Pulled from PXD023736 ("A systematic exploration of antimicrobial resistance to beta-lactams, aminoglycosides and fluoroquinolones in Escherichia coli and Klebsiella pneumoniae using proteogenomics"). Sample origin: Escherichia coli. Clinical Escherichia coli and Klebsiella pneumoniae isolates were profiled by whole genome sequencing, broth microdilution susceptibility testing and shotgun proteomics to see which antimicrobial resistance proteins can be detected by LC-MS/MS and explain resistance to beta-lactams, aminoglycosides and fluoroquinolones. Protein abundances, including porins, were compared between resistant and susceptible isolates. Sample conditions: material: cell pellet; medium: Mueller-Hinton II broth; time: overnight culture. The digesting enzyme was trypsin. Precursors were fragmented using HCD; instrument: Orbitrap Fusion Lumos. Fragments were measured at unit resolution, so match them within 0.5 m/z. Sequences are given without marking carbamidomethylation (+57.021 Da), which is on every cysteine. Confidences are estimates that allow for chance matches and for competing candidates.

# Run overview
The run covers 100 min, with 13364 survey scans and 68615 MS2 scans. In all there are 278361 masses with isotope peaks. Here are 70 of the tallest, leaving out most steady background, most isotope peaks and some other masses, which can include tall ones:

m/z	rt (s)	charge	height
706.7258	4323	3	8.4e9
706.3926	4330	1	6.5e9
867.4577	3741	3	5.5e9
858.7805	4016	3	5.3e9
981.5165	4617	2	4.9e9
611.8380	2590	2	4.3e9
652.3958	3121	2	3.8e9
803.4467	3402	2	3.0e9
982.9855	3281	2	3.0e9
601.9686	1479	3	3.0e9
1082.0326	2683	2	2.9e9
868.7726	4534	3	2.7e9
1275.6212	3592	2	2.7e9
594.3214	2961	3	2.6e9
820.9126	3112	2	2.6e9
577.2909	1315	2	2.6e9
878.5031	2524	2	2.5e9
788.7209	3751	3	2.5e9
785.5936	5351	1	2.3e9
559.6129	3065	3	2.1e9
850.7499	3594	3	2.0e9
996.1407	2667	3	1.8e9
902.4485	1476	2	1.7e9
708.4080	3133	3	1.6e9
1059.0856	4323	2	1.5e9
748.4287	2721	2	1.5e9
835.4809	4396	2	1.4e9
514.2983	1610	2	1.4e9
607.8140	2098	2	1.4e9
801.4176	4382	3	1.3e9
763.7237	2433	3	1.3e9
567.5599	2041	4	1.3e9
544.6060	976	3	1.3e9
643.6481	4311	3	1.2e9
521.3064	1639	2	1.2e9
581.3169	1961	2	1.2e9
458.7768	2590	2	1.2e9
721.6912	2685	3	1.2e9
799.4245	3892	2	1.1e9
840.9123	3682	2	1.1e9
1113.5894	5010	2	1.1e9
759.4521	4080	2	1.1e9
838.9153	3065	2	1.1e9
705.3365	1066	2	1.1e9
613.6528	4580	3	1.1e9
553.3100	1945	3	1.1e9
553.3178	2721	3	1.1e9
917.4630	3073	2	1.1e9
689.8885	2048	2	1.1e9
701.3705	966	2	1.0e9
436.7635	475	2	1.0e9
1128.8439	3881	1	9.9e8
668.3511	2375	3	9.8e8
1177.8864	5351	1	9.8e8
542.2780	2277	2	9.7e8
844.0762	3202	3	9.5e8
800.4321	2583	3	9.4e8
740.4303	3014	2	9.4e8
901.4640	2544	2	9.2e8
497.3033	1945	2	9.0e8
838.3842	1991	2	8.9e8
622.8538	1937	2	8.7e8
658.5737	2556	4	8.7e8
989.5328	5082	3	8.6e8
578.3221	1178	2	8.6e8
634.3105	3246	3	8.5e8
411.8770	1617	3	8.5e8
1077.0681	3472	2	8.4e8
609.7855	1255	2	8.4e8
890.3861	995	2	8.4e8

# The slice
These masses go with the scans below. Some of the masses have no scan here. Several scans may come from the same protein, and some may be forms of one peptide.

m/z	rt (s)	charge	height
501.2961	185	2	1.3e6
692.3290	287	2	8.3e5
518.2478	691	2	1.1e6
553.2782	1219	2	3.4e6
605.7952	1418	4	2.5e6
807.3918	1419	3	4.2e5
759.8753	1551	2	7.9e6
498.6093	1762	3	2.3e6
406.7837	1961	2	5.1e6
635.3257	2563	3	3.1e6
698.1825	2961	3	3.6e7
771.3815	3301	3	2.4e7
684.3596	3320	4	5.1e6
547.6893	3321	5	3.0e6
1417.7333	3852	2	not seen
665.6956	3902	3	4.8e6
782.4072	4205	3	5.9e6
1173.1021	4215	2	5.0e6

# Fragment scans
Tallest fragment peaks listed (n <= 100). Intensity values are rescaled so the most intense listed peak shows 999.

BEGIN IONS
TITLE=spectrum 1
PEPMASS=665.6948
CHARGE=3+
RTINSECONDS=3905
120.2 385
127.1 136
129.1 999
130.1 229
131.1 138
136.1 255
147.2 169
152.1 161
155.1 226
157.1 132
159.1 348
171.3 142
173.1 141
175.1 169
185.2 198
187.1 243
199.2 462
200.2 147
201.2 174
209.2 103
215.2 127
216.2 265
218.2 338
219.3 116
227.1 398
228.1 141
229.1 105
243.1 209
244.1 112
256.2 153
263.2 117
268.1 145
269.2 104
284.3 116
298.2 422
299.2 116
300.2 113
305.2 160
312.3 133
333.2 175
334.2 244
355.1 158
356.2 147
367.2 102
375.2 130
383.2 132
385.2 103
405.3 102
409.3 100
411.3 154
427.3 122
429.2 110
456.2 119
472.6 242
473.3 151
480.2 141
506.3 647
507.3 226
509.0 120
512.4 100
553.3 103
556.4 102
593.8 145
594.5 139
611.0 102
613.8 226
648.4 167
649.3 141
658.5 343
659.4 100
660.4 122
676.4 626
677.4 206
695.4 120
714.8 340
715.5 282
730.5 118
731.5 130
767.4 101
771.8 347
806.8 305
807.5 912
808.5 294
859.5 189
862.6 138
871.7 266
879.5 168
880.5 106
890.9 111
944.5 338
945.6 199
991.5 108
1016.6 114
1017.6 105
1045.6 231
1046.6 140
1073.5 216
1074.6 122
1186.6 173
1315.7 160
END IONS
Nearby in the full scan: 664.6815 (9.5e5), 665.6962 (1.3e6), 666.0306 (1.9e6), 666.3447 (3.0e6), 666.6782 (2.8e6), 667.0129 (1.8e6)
Marked peaks: -
Top hit: no peptide assigned

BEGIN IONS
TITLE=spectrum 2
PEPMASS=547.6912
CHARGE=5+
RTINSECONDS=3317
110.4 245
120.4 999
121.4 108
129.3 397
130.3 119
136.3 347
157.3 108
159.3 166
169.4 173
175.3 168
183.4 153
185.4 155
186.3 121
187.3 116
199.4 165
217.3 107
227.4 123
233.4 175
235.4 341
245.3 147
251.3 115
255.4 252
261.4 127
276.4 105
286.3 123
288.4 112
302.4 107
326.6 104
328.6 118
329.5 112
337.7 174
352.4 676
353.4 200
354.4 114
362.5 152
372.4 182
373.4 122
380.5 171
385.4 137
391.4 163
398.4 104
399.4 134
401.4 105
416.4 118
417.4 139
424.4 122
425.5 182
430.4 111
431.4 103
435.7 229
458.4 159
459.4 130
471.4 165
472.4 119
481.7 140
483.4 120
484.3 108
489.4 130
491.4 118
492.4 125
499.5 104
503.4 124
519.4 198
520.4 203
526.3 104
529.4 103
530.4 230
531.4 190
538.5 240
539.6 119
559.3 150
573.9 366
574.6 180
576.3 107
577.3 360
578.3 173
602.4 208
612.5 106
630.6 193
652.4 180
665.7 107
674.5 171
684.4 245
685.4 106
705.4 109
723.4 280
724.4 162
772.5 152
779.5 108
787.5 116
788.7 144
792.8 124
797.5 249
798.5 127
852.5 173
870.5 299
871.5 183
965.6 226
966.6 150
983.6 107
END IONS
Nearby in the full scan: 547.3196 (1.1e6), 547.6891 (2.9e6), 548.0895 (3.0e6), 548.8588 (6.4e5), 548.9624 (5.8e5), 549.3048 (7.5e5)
Marked peaks:
y2 +HV	255.4
y3 +P	352.4
y4 +H	489.4
y5 +Y	652.4
y6 +A	723.4
y7 +F	870.5
y8 +L	983.6
b2 +FK	276.4
b3 +D	391.4
b4 +E	520.4
b5 +G	577.3
b6 +P	674.5
b7 +I	787.5
b15 2+	792.8
imm F	120.4
imm Y	136.3
y3 13C	353.4
b5 13C	578.3
y6 13C	724.4
y7 13C	871.5
Top hit: FKDEGPILFIHTGGAPALFAYHPHV 99%

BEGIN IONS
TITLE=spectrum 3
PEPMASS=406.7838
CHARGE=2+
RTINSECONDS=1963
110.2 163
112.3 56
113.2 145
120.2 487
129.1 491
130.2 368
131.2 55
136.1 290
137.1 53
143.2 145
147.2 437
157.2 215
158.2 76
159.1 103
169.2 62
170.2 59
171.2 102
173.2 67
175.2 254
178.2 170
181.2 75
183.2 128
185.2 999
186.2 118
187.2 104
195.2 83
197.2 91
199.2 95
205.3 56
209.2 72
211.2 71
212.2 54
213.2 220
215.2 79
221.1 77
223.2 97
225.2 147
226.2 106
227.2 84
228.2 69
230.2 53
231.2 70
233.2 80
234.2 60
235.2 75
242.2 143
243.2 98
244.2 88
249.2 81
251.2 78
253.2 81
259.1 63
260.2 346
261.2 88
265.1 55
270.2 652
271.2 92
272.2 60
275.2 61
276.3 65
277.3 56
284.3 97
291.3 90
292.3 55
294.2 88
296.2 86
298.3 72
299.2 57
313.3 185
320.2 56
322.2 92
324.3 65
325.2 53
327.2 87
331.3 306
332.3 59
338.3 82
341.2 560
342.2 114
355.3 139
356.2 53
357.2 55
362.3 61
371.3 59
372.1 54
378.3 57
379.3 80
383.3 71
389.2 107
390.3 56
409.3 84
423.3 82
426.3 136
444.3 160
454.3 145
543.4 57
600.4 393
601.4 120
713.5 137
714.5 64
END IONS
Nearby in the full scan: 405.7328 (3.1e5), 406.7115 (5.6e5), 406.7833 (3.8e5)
Marked peaks:
y1 +K	147.2
y2 +L	260.2
y3 +A	331.3
y4 +I	444.3
y5 +V	543.4
y6 +G	600.4
y7 +L	713.5
b2 +VL	213.2
b3 +G	270.2
y1-H2O	129.1
b2-H2O	195.2
a2	185.2
a3 or y2-H2O	242.2
y6 13C	601.4
y7 13C	714.5
Top hit: VLGVIALK 99%

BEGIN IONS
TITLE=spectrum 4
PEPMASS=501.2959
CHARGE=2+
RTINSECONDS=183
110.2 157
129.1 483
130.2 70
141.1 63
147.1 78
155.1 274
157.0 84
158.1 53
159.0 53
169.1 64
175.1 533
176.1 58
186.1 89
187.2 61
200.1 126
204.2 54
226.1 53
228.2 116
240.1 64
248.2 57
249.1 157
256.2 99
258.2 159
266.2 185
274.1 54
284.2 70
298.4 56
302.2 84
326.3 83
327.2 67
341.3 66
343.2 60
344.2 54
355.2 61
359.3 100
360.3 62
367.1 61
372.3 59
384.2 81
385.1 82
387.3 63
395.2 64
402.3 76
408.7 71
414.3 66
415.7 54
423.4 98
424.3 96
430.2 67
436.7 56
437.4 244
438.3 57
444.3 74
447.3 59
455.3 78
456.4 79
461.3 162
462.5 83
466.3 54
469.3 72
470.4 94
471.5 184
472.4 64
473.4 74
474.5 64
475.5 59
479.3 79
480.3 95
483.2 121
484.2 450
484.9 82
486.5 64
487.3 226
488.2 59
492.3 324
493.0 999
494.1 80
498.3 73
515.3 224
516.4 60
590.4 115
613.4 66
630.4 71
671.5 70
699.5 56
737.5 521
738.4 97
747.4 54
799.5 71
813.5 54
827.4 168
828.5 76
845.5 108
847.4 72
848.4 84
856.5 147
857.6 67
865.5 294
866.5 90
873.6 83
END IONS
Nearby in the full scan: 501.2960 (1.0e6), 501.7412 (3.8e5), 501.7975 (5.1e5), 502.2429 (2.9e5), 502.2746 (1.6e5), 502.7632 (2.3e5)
Marked peaks:
y1 +R	175.1
y3 +IR	444.3
y4 +A	515.3
y4 2+	258.2
y5 +D	630.4
y8 +GSV	873.6
y8 2+	437.4
b2 +KG	186.1
b4 +SV	372.3
b5 +D	487.3
b7 +AI	671.5
b8 +R	827.4
y1-H2O	157.0
y4-NH3	498.3
y8-NH3	856.5
b2-NH3	169.1
b3-NH3	256.2
b4-NH3	355.2
b5-H2O	469.3
precursor-H2O 2+	492.3
b5 13C	488.2
y4 13C	516.4
b8 13C	828.5
y8-NH3 13C	857.6
Top hit: KGSVDAIRR 99%

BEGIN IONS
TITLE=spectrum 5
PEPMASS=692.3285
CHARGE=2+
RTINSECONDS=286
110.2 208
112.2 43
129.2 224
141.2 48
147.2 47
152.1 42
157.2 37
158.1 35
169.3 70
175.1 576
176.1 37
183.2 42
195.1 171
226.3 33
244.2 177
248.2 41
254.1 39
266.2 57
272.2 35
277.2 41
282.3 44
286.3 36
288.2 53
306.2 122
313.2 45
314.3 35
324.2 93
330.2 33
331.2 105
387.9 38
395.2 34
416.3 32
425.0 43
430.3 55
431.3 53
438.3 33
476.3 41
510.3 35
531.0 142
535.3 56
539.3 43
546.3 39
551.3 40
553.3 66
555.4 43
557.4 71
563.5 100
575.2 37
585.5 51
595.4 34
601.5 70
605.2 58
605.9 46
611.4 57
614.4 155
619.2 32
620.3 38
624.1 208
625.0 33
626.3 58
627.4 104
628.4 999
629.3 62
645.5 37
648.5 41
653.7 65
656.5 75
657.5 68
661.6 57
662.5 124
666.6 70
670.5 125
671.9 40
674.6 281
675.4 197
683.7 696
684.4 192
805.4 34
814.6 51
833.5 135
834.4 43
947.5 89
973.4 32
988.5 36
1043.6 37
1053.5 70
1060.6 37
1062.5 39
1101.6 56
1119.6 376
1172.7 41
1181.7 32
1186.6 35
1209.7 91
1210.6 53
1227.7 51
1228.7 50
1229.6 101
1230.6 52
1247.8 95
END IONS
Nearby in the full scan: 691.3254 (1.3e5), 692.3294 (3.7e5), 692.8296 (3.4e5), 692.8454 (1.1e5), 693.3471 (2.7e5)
Marked peaks:
y1 +R	175.1
y2 +R	331.2
y6 2+	416.3
y8 +TQ	1060.6
y8 2+	531.0
y10 2+ +GE	624.1
b2 +HG	195.1
b3 +E	324.2
b5 +TQ	553.3
b9	1053.5
b10 +R	1209.7
y1-H2O	157.2
y2-H2O	313.2
y5-H2O	627.4
y5-NH3	628.4
y8-NH3	1043.6
y10-NH3	1229.6
b3-H2O	306.2
b5-H2O	535.3
precursor-H2O 2+	683.7
y5-NH3 13C	629.3
b10 13C	1210.6
y10-NH3 13C	1230.6
Top hit: HGETQWNAERR 99%

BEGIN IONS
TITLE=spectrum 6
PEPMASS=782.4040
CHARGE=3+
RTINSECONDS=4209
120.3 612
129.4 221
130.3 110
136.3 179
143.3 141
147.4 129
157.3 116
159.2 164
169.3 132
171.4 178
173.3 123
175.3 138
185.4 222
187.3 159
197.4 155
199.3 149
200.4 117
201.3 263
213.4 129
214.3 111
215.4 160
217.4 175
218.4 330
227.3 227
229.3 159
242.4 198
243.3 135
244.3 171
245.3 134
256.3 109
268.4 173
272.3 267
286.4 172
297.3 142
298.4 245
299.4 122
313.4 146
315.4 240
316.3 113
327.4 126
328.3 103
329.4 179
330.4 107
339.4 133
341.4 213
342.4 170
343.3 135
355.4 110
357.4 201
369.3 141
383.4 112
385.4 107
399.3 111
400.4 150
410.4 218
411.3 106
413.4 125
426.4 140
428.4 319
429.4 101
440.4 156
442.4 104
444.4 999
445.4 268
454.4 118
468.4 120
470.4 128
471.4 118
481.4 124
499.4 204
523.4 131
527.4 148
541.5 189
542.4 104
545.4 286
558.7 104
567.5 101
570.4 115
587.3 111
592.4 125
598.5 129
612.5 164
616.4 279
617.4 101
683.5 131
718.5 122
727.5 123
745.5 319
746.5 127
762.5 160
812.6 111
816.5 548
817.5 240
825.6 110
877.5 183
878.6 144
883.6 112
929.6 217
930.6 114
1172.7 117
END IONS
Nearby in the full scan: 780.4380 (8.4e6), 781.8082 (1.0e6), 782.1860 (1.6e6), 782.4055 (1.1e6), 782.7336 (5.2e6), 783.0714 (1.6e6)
Marked peaks:
y1 +K	147.4
y2 +A	218.4
y4 +PE	444.4
y5 +T	545.4
y6 +A	616.4
y7 +E	745.5
y8 +A	816.5
y9 +L	929.6
b4	357.4
b5 +A	428.4
b6 +I	541.5
b7 +A	612.5
b8 +A	683.5
b9 +E	812.6
b10 +A	883.6
y5-H2O	527.4
y7-H2O	727.5
b5-H2O	410.4
b6-H2O	523.4
a2	187.3
imm F	120.3
b5 13C	429.4
y4 13C	445.4
y6 13C	617.4
y7 13C	746.5
y8 13C	817.5
y9 13C	930.6
Top hit: LTAAAIAAEAGVDDFLAEATPEAK 99%

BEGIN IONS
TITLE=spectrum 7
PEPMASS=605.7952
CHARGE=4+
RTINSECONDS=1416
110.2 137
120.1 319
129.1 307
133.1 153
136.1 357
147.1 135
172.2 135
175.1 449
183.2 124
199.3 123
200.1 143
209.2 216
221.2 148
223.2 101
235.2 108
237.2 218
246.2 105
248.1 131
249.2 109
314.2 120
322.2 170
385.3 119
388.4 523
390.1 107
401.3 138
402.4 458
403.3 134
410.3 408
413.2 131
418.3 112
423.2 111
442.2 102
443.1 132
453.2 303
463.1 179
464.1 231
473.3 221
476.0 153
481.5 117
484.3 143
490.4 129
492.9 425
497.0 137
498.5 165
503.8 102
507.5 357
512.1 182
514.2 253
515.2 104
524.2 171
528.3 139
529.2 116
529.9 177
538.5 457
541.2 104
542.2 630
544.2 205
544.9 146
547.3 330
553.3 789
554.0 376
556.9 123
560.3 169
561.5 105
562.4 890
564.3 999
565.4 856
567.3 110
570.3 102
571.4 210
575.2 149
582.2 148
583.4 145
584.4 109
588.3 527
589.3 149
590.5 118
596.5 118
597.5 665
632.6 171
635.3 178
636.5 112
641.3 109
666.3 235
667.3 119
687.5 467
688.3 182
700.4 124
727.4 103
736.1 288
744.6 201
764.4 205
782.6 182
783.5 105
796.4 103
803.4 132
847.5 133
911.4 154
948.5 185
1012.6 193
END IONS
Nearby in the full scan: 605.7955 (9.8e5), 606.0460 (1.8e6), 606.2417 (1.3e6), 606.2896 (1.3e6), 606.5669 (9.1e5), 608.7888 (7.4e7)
Marked peaks:
y1 +R	175.1
y2 +A	246.2
y4 +QV	473.3
y5 +D	588.3
y13 2+	736.1
b7	666.3
b8 2+ +H	402.4
b12 2+	632.6
a2	209.2
b2 or y4 2+	237.2
b10 2+ or a5	524.2
y6 or y12 2+	687.5
b8 or b15 2+	803.4
imm F	120.1
y5 13C	589.3
b7 13C	667.3
Top hit: HVEAN[+0.9840]GGHFPTDVDQKVDQVAR 90%

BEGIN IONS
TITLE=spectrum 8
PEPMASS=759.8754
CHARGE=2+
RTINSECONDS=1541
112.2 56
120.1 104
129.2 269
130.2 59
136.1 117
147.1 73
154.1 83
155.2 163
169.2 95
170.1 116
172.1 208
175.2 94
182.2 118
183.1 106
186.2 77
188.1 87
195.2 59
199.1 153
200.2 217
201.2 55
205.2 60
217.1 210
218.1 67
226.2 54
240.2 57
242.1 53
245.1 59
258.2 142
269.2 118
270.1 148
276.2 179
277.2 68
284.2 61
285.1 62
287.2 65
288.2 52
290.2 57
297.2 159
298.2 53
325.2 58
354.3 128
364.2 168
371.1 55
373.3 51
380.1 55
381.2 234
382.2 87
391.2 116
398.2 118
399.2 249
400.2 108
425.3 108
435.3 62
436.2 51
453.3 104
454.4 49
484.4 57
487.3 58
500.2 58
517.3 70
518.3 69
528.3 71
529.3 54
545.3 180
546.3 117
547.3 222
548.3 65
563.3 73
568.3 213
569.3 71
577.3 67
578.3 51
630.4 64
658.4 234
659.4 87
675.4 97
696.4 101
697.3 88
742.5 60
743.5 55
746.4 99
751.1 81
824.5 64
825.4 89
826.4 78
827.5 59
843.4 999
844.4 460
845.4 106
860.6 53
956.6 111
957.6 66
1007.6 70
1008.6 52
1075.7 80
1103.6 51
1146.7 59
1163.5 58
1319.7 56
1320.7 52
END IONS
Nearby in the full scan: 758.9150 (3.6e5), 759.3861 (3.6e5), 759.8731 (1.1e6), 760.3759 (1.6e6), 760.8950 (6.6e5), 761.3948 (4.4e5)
Marked peaks:
y1 +K	147.1
y2 +E	276.2
y3 +D	391.2
y5 +GV	547.3
y6 +Q	675.4
y7 +A	746.4
y8 +P	843.4
y9 +I	956.6
y10 +F	1103.6
y12 +SE	1319.7
b2 +QA	200.2
b3 +S	287.2
b5 +EF	563.3
y1-H2O	129.2
y2-H2O	258.2
y3-H2O	373.3
y8-H2O	825.4
b2-H2O	182.2
b3-H2O	269.2
b3-NH3	270.1
b4-H2O	398.2
b4-NH3	399.2
b5-H2O	545.3
a2	172.1
b6-H2O or y6-NH3	658.4
precursor-H2O 2+	751.1
imm F	120.1
y5 13C	548.3
y9 13C	957.6
y12 13C	1320.7
Top hit: QASEFIPAQGVDEK 99%

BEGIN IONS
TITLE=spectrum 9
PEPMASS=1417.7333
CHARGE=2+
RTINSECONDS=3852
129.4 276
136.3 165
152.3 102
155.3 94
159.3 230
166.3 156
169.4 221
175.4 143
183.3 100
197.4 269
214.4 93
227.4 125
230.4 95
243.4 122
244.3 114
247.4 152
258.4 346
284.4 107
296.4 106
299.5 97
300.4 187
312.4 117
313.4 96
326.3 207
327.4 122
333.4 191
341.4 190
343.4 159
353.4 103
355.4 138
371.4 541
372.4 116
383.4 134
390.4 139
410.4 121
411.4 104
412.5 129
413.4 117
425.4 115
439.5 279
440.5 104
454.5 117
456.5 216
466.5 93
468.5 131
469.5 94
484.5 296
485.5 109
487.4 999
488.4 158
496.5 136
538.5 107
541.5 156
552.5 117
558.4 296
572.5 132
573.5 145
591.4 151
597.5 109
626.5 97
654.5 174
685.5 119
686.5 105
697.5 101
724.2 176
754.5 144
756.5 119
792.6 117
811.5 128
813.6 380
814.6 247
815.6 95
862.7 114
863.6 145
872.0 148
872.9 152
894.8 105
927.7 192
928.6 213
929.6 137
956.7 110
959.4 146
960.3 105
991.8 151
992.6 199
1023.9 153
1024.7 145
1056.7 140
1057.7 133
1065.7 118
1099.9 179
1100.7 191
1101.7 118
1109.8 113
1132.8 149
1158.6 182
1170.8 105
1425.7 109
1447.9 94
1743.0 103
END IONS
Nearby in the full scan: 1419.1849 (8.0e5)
Marked peaks:
y2 +WK	333.4
y3 +G	390.4
y4 +P	487.4
y5 +A	558.4
y11	1158.6
y17 2+	956.7
b3 +AGE	258.4
b4 +L	371.4
b5 +L	484.5
b6 +L	597.5
b7 +G	654.5
y5-NH3	541.5
b4-H2O	353.4
b5-H2O	466.5
b9-H2O	792.6
a3	230.4
a4	343.4
a5	456.5
a7	626.5
b2 or y1-H2O	129.4
imm Y	136.3
imm W	159.3
b5 13C	485.5
y4 13C	488.4
Top hit: AGELLLGVGIPVEQHYGPMSEVAPGWK 99%

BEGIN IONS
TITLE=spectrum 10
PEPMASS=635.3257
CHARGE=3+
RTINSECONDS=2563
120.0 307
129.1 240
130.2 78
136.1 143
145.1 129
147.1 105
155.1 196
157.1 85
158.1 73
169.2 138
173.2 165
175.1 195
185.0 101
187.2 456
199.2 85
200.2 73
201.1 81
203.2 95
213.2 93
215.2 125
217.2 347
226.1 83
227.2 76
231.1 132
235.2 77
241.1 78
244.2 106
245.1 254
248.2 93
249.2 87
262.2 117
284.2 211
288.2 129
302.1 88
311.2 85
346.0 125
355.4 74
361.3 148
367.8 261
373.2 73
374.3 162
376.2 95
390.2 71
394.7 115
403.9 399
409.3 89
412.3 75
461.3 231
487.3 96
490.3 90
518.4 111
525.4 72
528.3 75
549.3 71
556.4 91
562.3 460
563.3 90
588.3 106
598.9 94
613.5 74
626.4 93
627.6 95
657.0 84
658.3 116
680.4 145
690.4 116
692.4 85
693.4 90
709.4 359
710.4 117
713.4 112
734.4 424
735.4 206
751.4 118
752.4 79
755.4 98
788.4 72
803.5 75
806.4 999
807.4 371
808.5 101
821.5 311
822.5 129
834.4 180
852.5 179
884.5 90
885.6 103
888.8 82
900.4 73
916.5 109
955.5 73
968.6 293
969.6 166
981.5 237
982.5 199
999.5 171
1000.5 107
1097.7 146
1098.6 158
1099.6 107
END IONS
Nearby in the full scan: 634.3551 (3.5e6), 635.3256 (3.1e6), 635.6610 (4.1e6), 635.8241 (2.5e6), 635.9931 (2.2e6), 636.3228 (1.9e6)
Marked peaks:
y1 +R	175.1
y2 +S	262.2
y3 +Q	390.2
y4 +A	461.3
y5 +T	562.3
y6 +F	709.4
y6 2+	355.4
y7 +P	806.4
y7 2+	403.9
b2 +DV	215.2
b6	680.4
b7 +A	751.4
b8 +T	852.5
b9 +F	999.5
b10 +V	1098.6
y1-H2O	157.1
y2-H2O	244.2
y2-NH3	245.1
y3-NH3	373.2
y6-NH3	692.4
y7-H2O	788.4
b4-H2O	412.3
b5-H2O	525.4
b7-NH3	734.4
b9-H2O	981.5
a2	187.2
imm F	120.0
y5 13C	563.3
y6 13C	710.4
b7-NH3 13C	735.4
y7 13C	807.4
b9 13C	1000.5
b10 13C	1099.6
Top hit: DVQSLHATFVPFTAQSR 98%

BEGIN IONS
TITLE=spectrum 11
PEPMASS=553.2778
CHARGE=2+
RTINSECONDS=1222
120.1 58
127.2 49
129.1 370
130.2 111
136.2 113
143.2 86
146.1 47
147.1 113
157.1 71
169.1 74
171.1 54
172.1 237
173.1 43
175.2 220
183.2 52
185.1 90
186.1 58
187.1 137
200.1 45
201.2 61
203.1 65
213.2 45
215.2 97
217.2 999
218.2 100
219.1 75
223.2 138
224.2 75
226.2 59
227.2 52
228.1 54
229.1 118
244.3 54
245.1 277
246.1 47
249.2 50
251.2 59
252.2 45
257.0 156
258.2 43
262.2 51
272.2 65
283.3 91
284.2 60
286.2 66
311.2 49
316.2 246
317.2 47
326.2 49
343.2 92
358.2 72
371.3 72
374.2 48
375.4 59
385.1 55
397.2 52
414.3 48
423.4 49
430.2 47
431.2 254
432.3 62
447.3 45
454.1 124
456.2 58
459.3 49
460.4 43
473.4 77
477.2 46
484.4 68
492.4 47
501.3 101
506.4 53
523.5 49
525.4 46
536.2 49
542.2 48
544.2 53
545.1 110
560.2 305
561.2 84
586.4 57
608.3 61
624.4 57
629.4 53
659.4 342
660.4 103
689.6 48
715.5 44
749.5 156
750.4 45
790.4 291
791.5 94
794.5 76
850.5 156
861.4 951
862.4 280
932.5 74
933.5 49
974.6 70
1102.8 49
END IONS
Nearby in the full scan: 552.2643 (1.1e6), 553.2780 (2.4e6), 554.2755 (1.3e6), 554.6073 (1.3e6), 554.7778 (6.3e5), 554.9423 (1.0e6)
Marked peaks:
y1 +R	175.2
y3 +AQ	374.2
y4 +G	431.2
y5 +E	560.2
y6 +V	659.4
y7 +M	790.4
y8 +A	861.4
y9 +I	974.6
b2 +MI	245.1
b3 +A	316.2
b4 +M	447.3
y1-H2O	157.1
y2-NH3	286.2
y4-NH3	414.3
y5-H2O	542.2
a2	217.2
y4 13C	432.3
y5 13C	561.2
y6 13C	660.4
y7 13C	791.5
y8 13C	862.4
Top hit: MIAMVEGAQR 99%

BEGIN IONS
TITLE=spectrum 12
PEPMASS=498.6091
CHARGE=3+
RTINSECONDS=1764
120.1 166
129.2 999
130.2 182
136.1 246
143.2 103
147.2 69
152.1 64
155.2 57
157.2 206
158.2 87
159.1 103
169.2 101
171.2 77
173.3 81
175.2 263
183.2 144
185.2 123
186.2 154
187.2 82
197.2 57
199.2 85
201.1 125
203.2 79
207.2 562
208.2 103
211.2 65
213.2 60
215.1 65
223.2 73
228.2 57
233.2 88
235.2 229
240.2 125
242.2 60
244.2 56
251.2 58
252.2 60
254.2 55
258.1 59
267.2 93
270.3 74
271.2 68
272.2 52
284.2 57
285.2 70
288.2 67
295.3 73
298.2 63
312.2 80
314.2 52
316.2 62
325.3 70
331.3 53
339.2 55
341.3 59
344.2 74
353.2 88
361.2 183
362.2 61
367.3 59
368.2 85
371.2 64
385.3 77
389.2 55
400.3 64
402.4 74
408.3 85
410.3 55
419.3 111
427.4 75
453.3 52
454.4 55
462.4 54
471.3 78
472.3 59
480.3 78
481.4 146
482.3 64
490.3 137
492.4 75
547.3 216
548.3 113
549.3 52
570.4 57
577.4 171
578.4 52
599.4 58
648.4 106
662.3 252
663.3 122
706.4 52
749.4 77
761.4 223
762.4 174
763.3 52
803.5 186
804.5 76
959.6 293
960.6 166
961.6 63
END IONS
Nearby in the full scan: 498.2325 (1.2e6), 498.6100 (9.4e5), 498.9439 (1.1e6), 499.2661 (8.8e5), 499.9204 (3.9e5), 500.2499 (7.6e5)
Marked peaks:
y1 +R	175.2
y2 +L	288.2
y3 +M	419.3
y4 +A	490.3
y5 +S	577.4
y6 +A	648.4
y7 +T	749.4
y9 +PL	959.6
b2 +GV	157.2
b3 +S	244.2
y2-H2O	270.3
b4-H2O	389.2
a2	129.2
imm Y	136.1
y5 13C	578.4
y9 13C	960.6
Top hit: GVSYKPLTASAMLR 99%

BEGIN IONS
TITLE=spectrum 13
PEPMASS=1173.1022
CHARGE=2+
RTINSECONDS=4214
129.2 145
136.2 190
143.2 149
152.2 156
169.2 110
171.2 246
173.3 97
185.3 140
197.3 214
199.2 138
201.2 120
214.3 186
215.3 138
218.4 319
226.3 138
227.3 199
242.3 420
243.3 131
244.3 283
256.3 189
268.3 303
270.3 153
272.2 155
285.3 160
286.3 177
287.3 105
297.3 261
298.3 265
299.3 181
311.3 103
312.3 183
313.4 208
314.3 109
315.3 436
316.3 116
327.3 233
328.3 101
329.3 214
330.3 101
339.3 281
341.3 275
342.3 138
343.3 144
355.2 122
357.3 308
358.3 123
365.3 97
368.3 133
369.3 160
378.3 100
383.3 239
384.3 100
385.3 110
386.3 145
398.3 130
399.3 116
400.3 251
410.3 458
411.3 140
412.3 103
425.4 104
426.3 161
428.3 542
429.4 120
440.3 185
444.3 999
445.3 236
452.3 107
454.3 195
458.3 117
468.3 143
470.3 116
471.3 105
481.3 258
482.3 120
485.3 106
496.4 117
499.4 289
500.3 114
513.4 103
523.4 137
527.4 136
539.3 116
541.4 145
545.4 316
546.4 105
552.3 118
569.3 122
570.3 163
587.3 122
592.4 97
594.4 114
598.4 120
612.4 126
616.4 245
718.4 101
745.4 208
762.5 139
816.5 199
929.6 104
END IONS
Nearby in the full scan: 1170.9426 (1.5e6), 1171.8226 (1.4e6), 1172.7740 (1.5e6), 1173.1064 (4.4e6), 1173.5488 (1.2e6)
Same neutral mass as scan 6, at another charge and at about the same time. Shared peaks include that scan's b7, y2, y4, y5, y6, y7, y8 and y9.
Marked peaks:
y2 +AK	218.4
y4 +PE	444.3
y5 +T	545.4
y6 +A	616.4
y7 +E	745.4
y8 +A	816.5
y9 +L	929.6
b3 +LTA	286.3
b4 +A	357.3
b5 +A	428.3
b6 +I	541.4
b7 +A	612.4
y1-H2O	129.2
y2-NH3	201.2
y4-H2O	426.3
y5-H2O	527.4
y6-H2O	598.4
b3-H2O	268.3
b4-H2O	339.3
b5-H2O	410.3
b6-H2O	523.4
b7-H2O	594.4
a5	400.3
a4 or y3-H2O	329.3
b5-H2O 13C	411.3
b5 13C	429.4
y4 13C	445.3
y5 13C	546.4
Top hit: LTAAAIAAEAGVDDFLAEATPEAK 99%

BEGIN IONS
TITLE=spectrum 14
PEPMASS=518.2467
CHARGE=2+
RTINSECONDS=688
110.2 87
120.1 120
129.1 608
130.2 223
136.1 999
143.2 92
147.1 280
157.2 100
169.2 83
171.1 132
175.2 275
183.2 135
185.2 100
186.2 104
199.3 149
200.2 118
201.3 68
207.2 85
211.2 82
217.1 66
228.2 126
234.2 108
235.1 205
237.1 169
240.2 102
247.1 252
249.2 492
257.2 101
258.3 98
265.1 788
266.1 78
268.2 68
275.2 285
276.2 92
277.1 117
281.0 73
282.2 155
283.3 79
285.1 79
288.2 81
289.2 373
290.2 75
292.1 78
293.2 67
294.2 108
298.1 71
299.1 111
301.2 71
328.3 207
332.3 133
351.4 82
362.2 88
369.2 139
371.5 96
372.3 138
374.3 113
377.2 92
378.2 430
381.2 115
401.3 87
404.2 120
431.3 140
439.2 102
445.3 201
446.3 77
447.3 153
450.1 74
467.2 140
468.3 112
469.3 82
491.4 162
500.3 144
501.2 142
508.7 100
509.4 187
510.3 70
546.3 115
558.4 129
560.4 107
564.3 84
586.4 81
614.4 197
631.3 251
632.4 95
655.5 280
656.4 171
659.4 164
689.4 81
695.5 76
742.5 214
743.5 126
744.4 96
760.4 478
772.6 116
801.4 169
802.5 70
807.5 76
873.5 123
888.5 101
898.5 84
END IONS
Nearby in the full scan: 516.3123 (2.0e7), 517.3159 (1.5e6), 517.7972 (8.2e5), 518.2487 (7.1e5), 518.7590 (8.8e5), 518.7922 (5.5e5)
Marked peaks:
y1 +R	175.2
y2 +N	289.2
y3 +D	404.2
y5 +NI	631.3
y6 +I	744.4
y7 +G	801.4
y8 +S	888.5
b2 +M[+15.9949]S	235.1
b3 +G	292.1
y1-H2O	157.2
b2-H2O	217.1
a1	120.1
precursor-H2O 2+	509.4
y7 13C	802.5
Top hit: M[+15.9949]SGINIDNR 90%

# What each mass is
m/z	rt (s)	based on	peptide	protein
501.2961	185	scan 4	KGSVDAIRR	kdpB
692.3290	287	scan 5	HGETQWNAERR	gpmB
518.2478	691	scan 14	M[+15.9949]SGINIDNR	kdpB
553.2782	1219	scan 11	MIAMVEGAQR	kdpB
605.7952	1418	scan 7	HVEAN[+0.9840]GGHFPTDVDQKVDQVAR	kdpB
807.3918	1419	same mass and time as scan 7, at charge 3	HVEAN[+0.9840]GGHFPTDVDQKVDQVAR	kdpB
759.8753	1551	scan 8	QASEFIPAQGVDEK	kdpB
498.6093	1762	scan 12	GVSYKPLTASAMLR	kdpB
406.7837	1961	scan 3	VLGVIALK	kdpB
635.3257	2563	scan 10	DVQSLHATFVPFTAQSR	kdpB
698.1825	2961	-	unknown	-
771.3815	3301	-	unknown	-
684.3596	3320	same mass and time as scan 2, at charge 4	FKDEGPILFIHTGGAPALFAYHPHV	dcyD
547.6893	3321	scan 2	FKDEGPILFIHTGGAPALFAYHPHV	dcyD
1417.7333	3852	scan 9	AGELLLGVGIPVEQHYGPMSEVAPGWK	ybiT
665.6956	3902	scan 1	unknown	-
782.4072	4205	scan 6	LTAAAIAAEAGVDDFLAEATPEAK	kdpB
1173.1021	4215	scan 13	LTAAAIAAEAGVDDFLAEATPEAK	kdpB

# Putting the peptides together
- Scans 3, 4, 6, 7, 8, 10, 11, 12, 13 and 14: 9 peptides of Potassium-transporting ATPase ATP-binding subunit (kdpB, P03960). These scans cover residues 203-212, 318-331, 366-391, 395-425, 439-446, 476-499 and 638-651 of its 682 residues.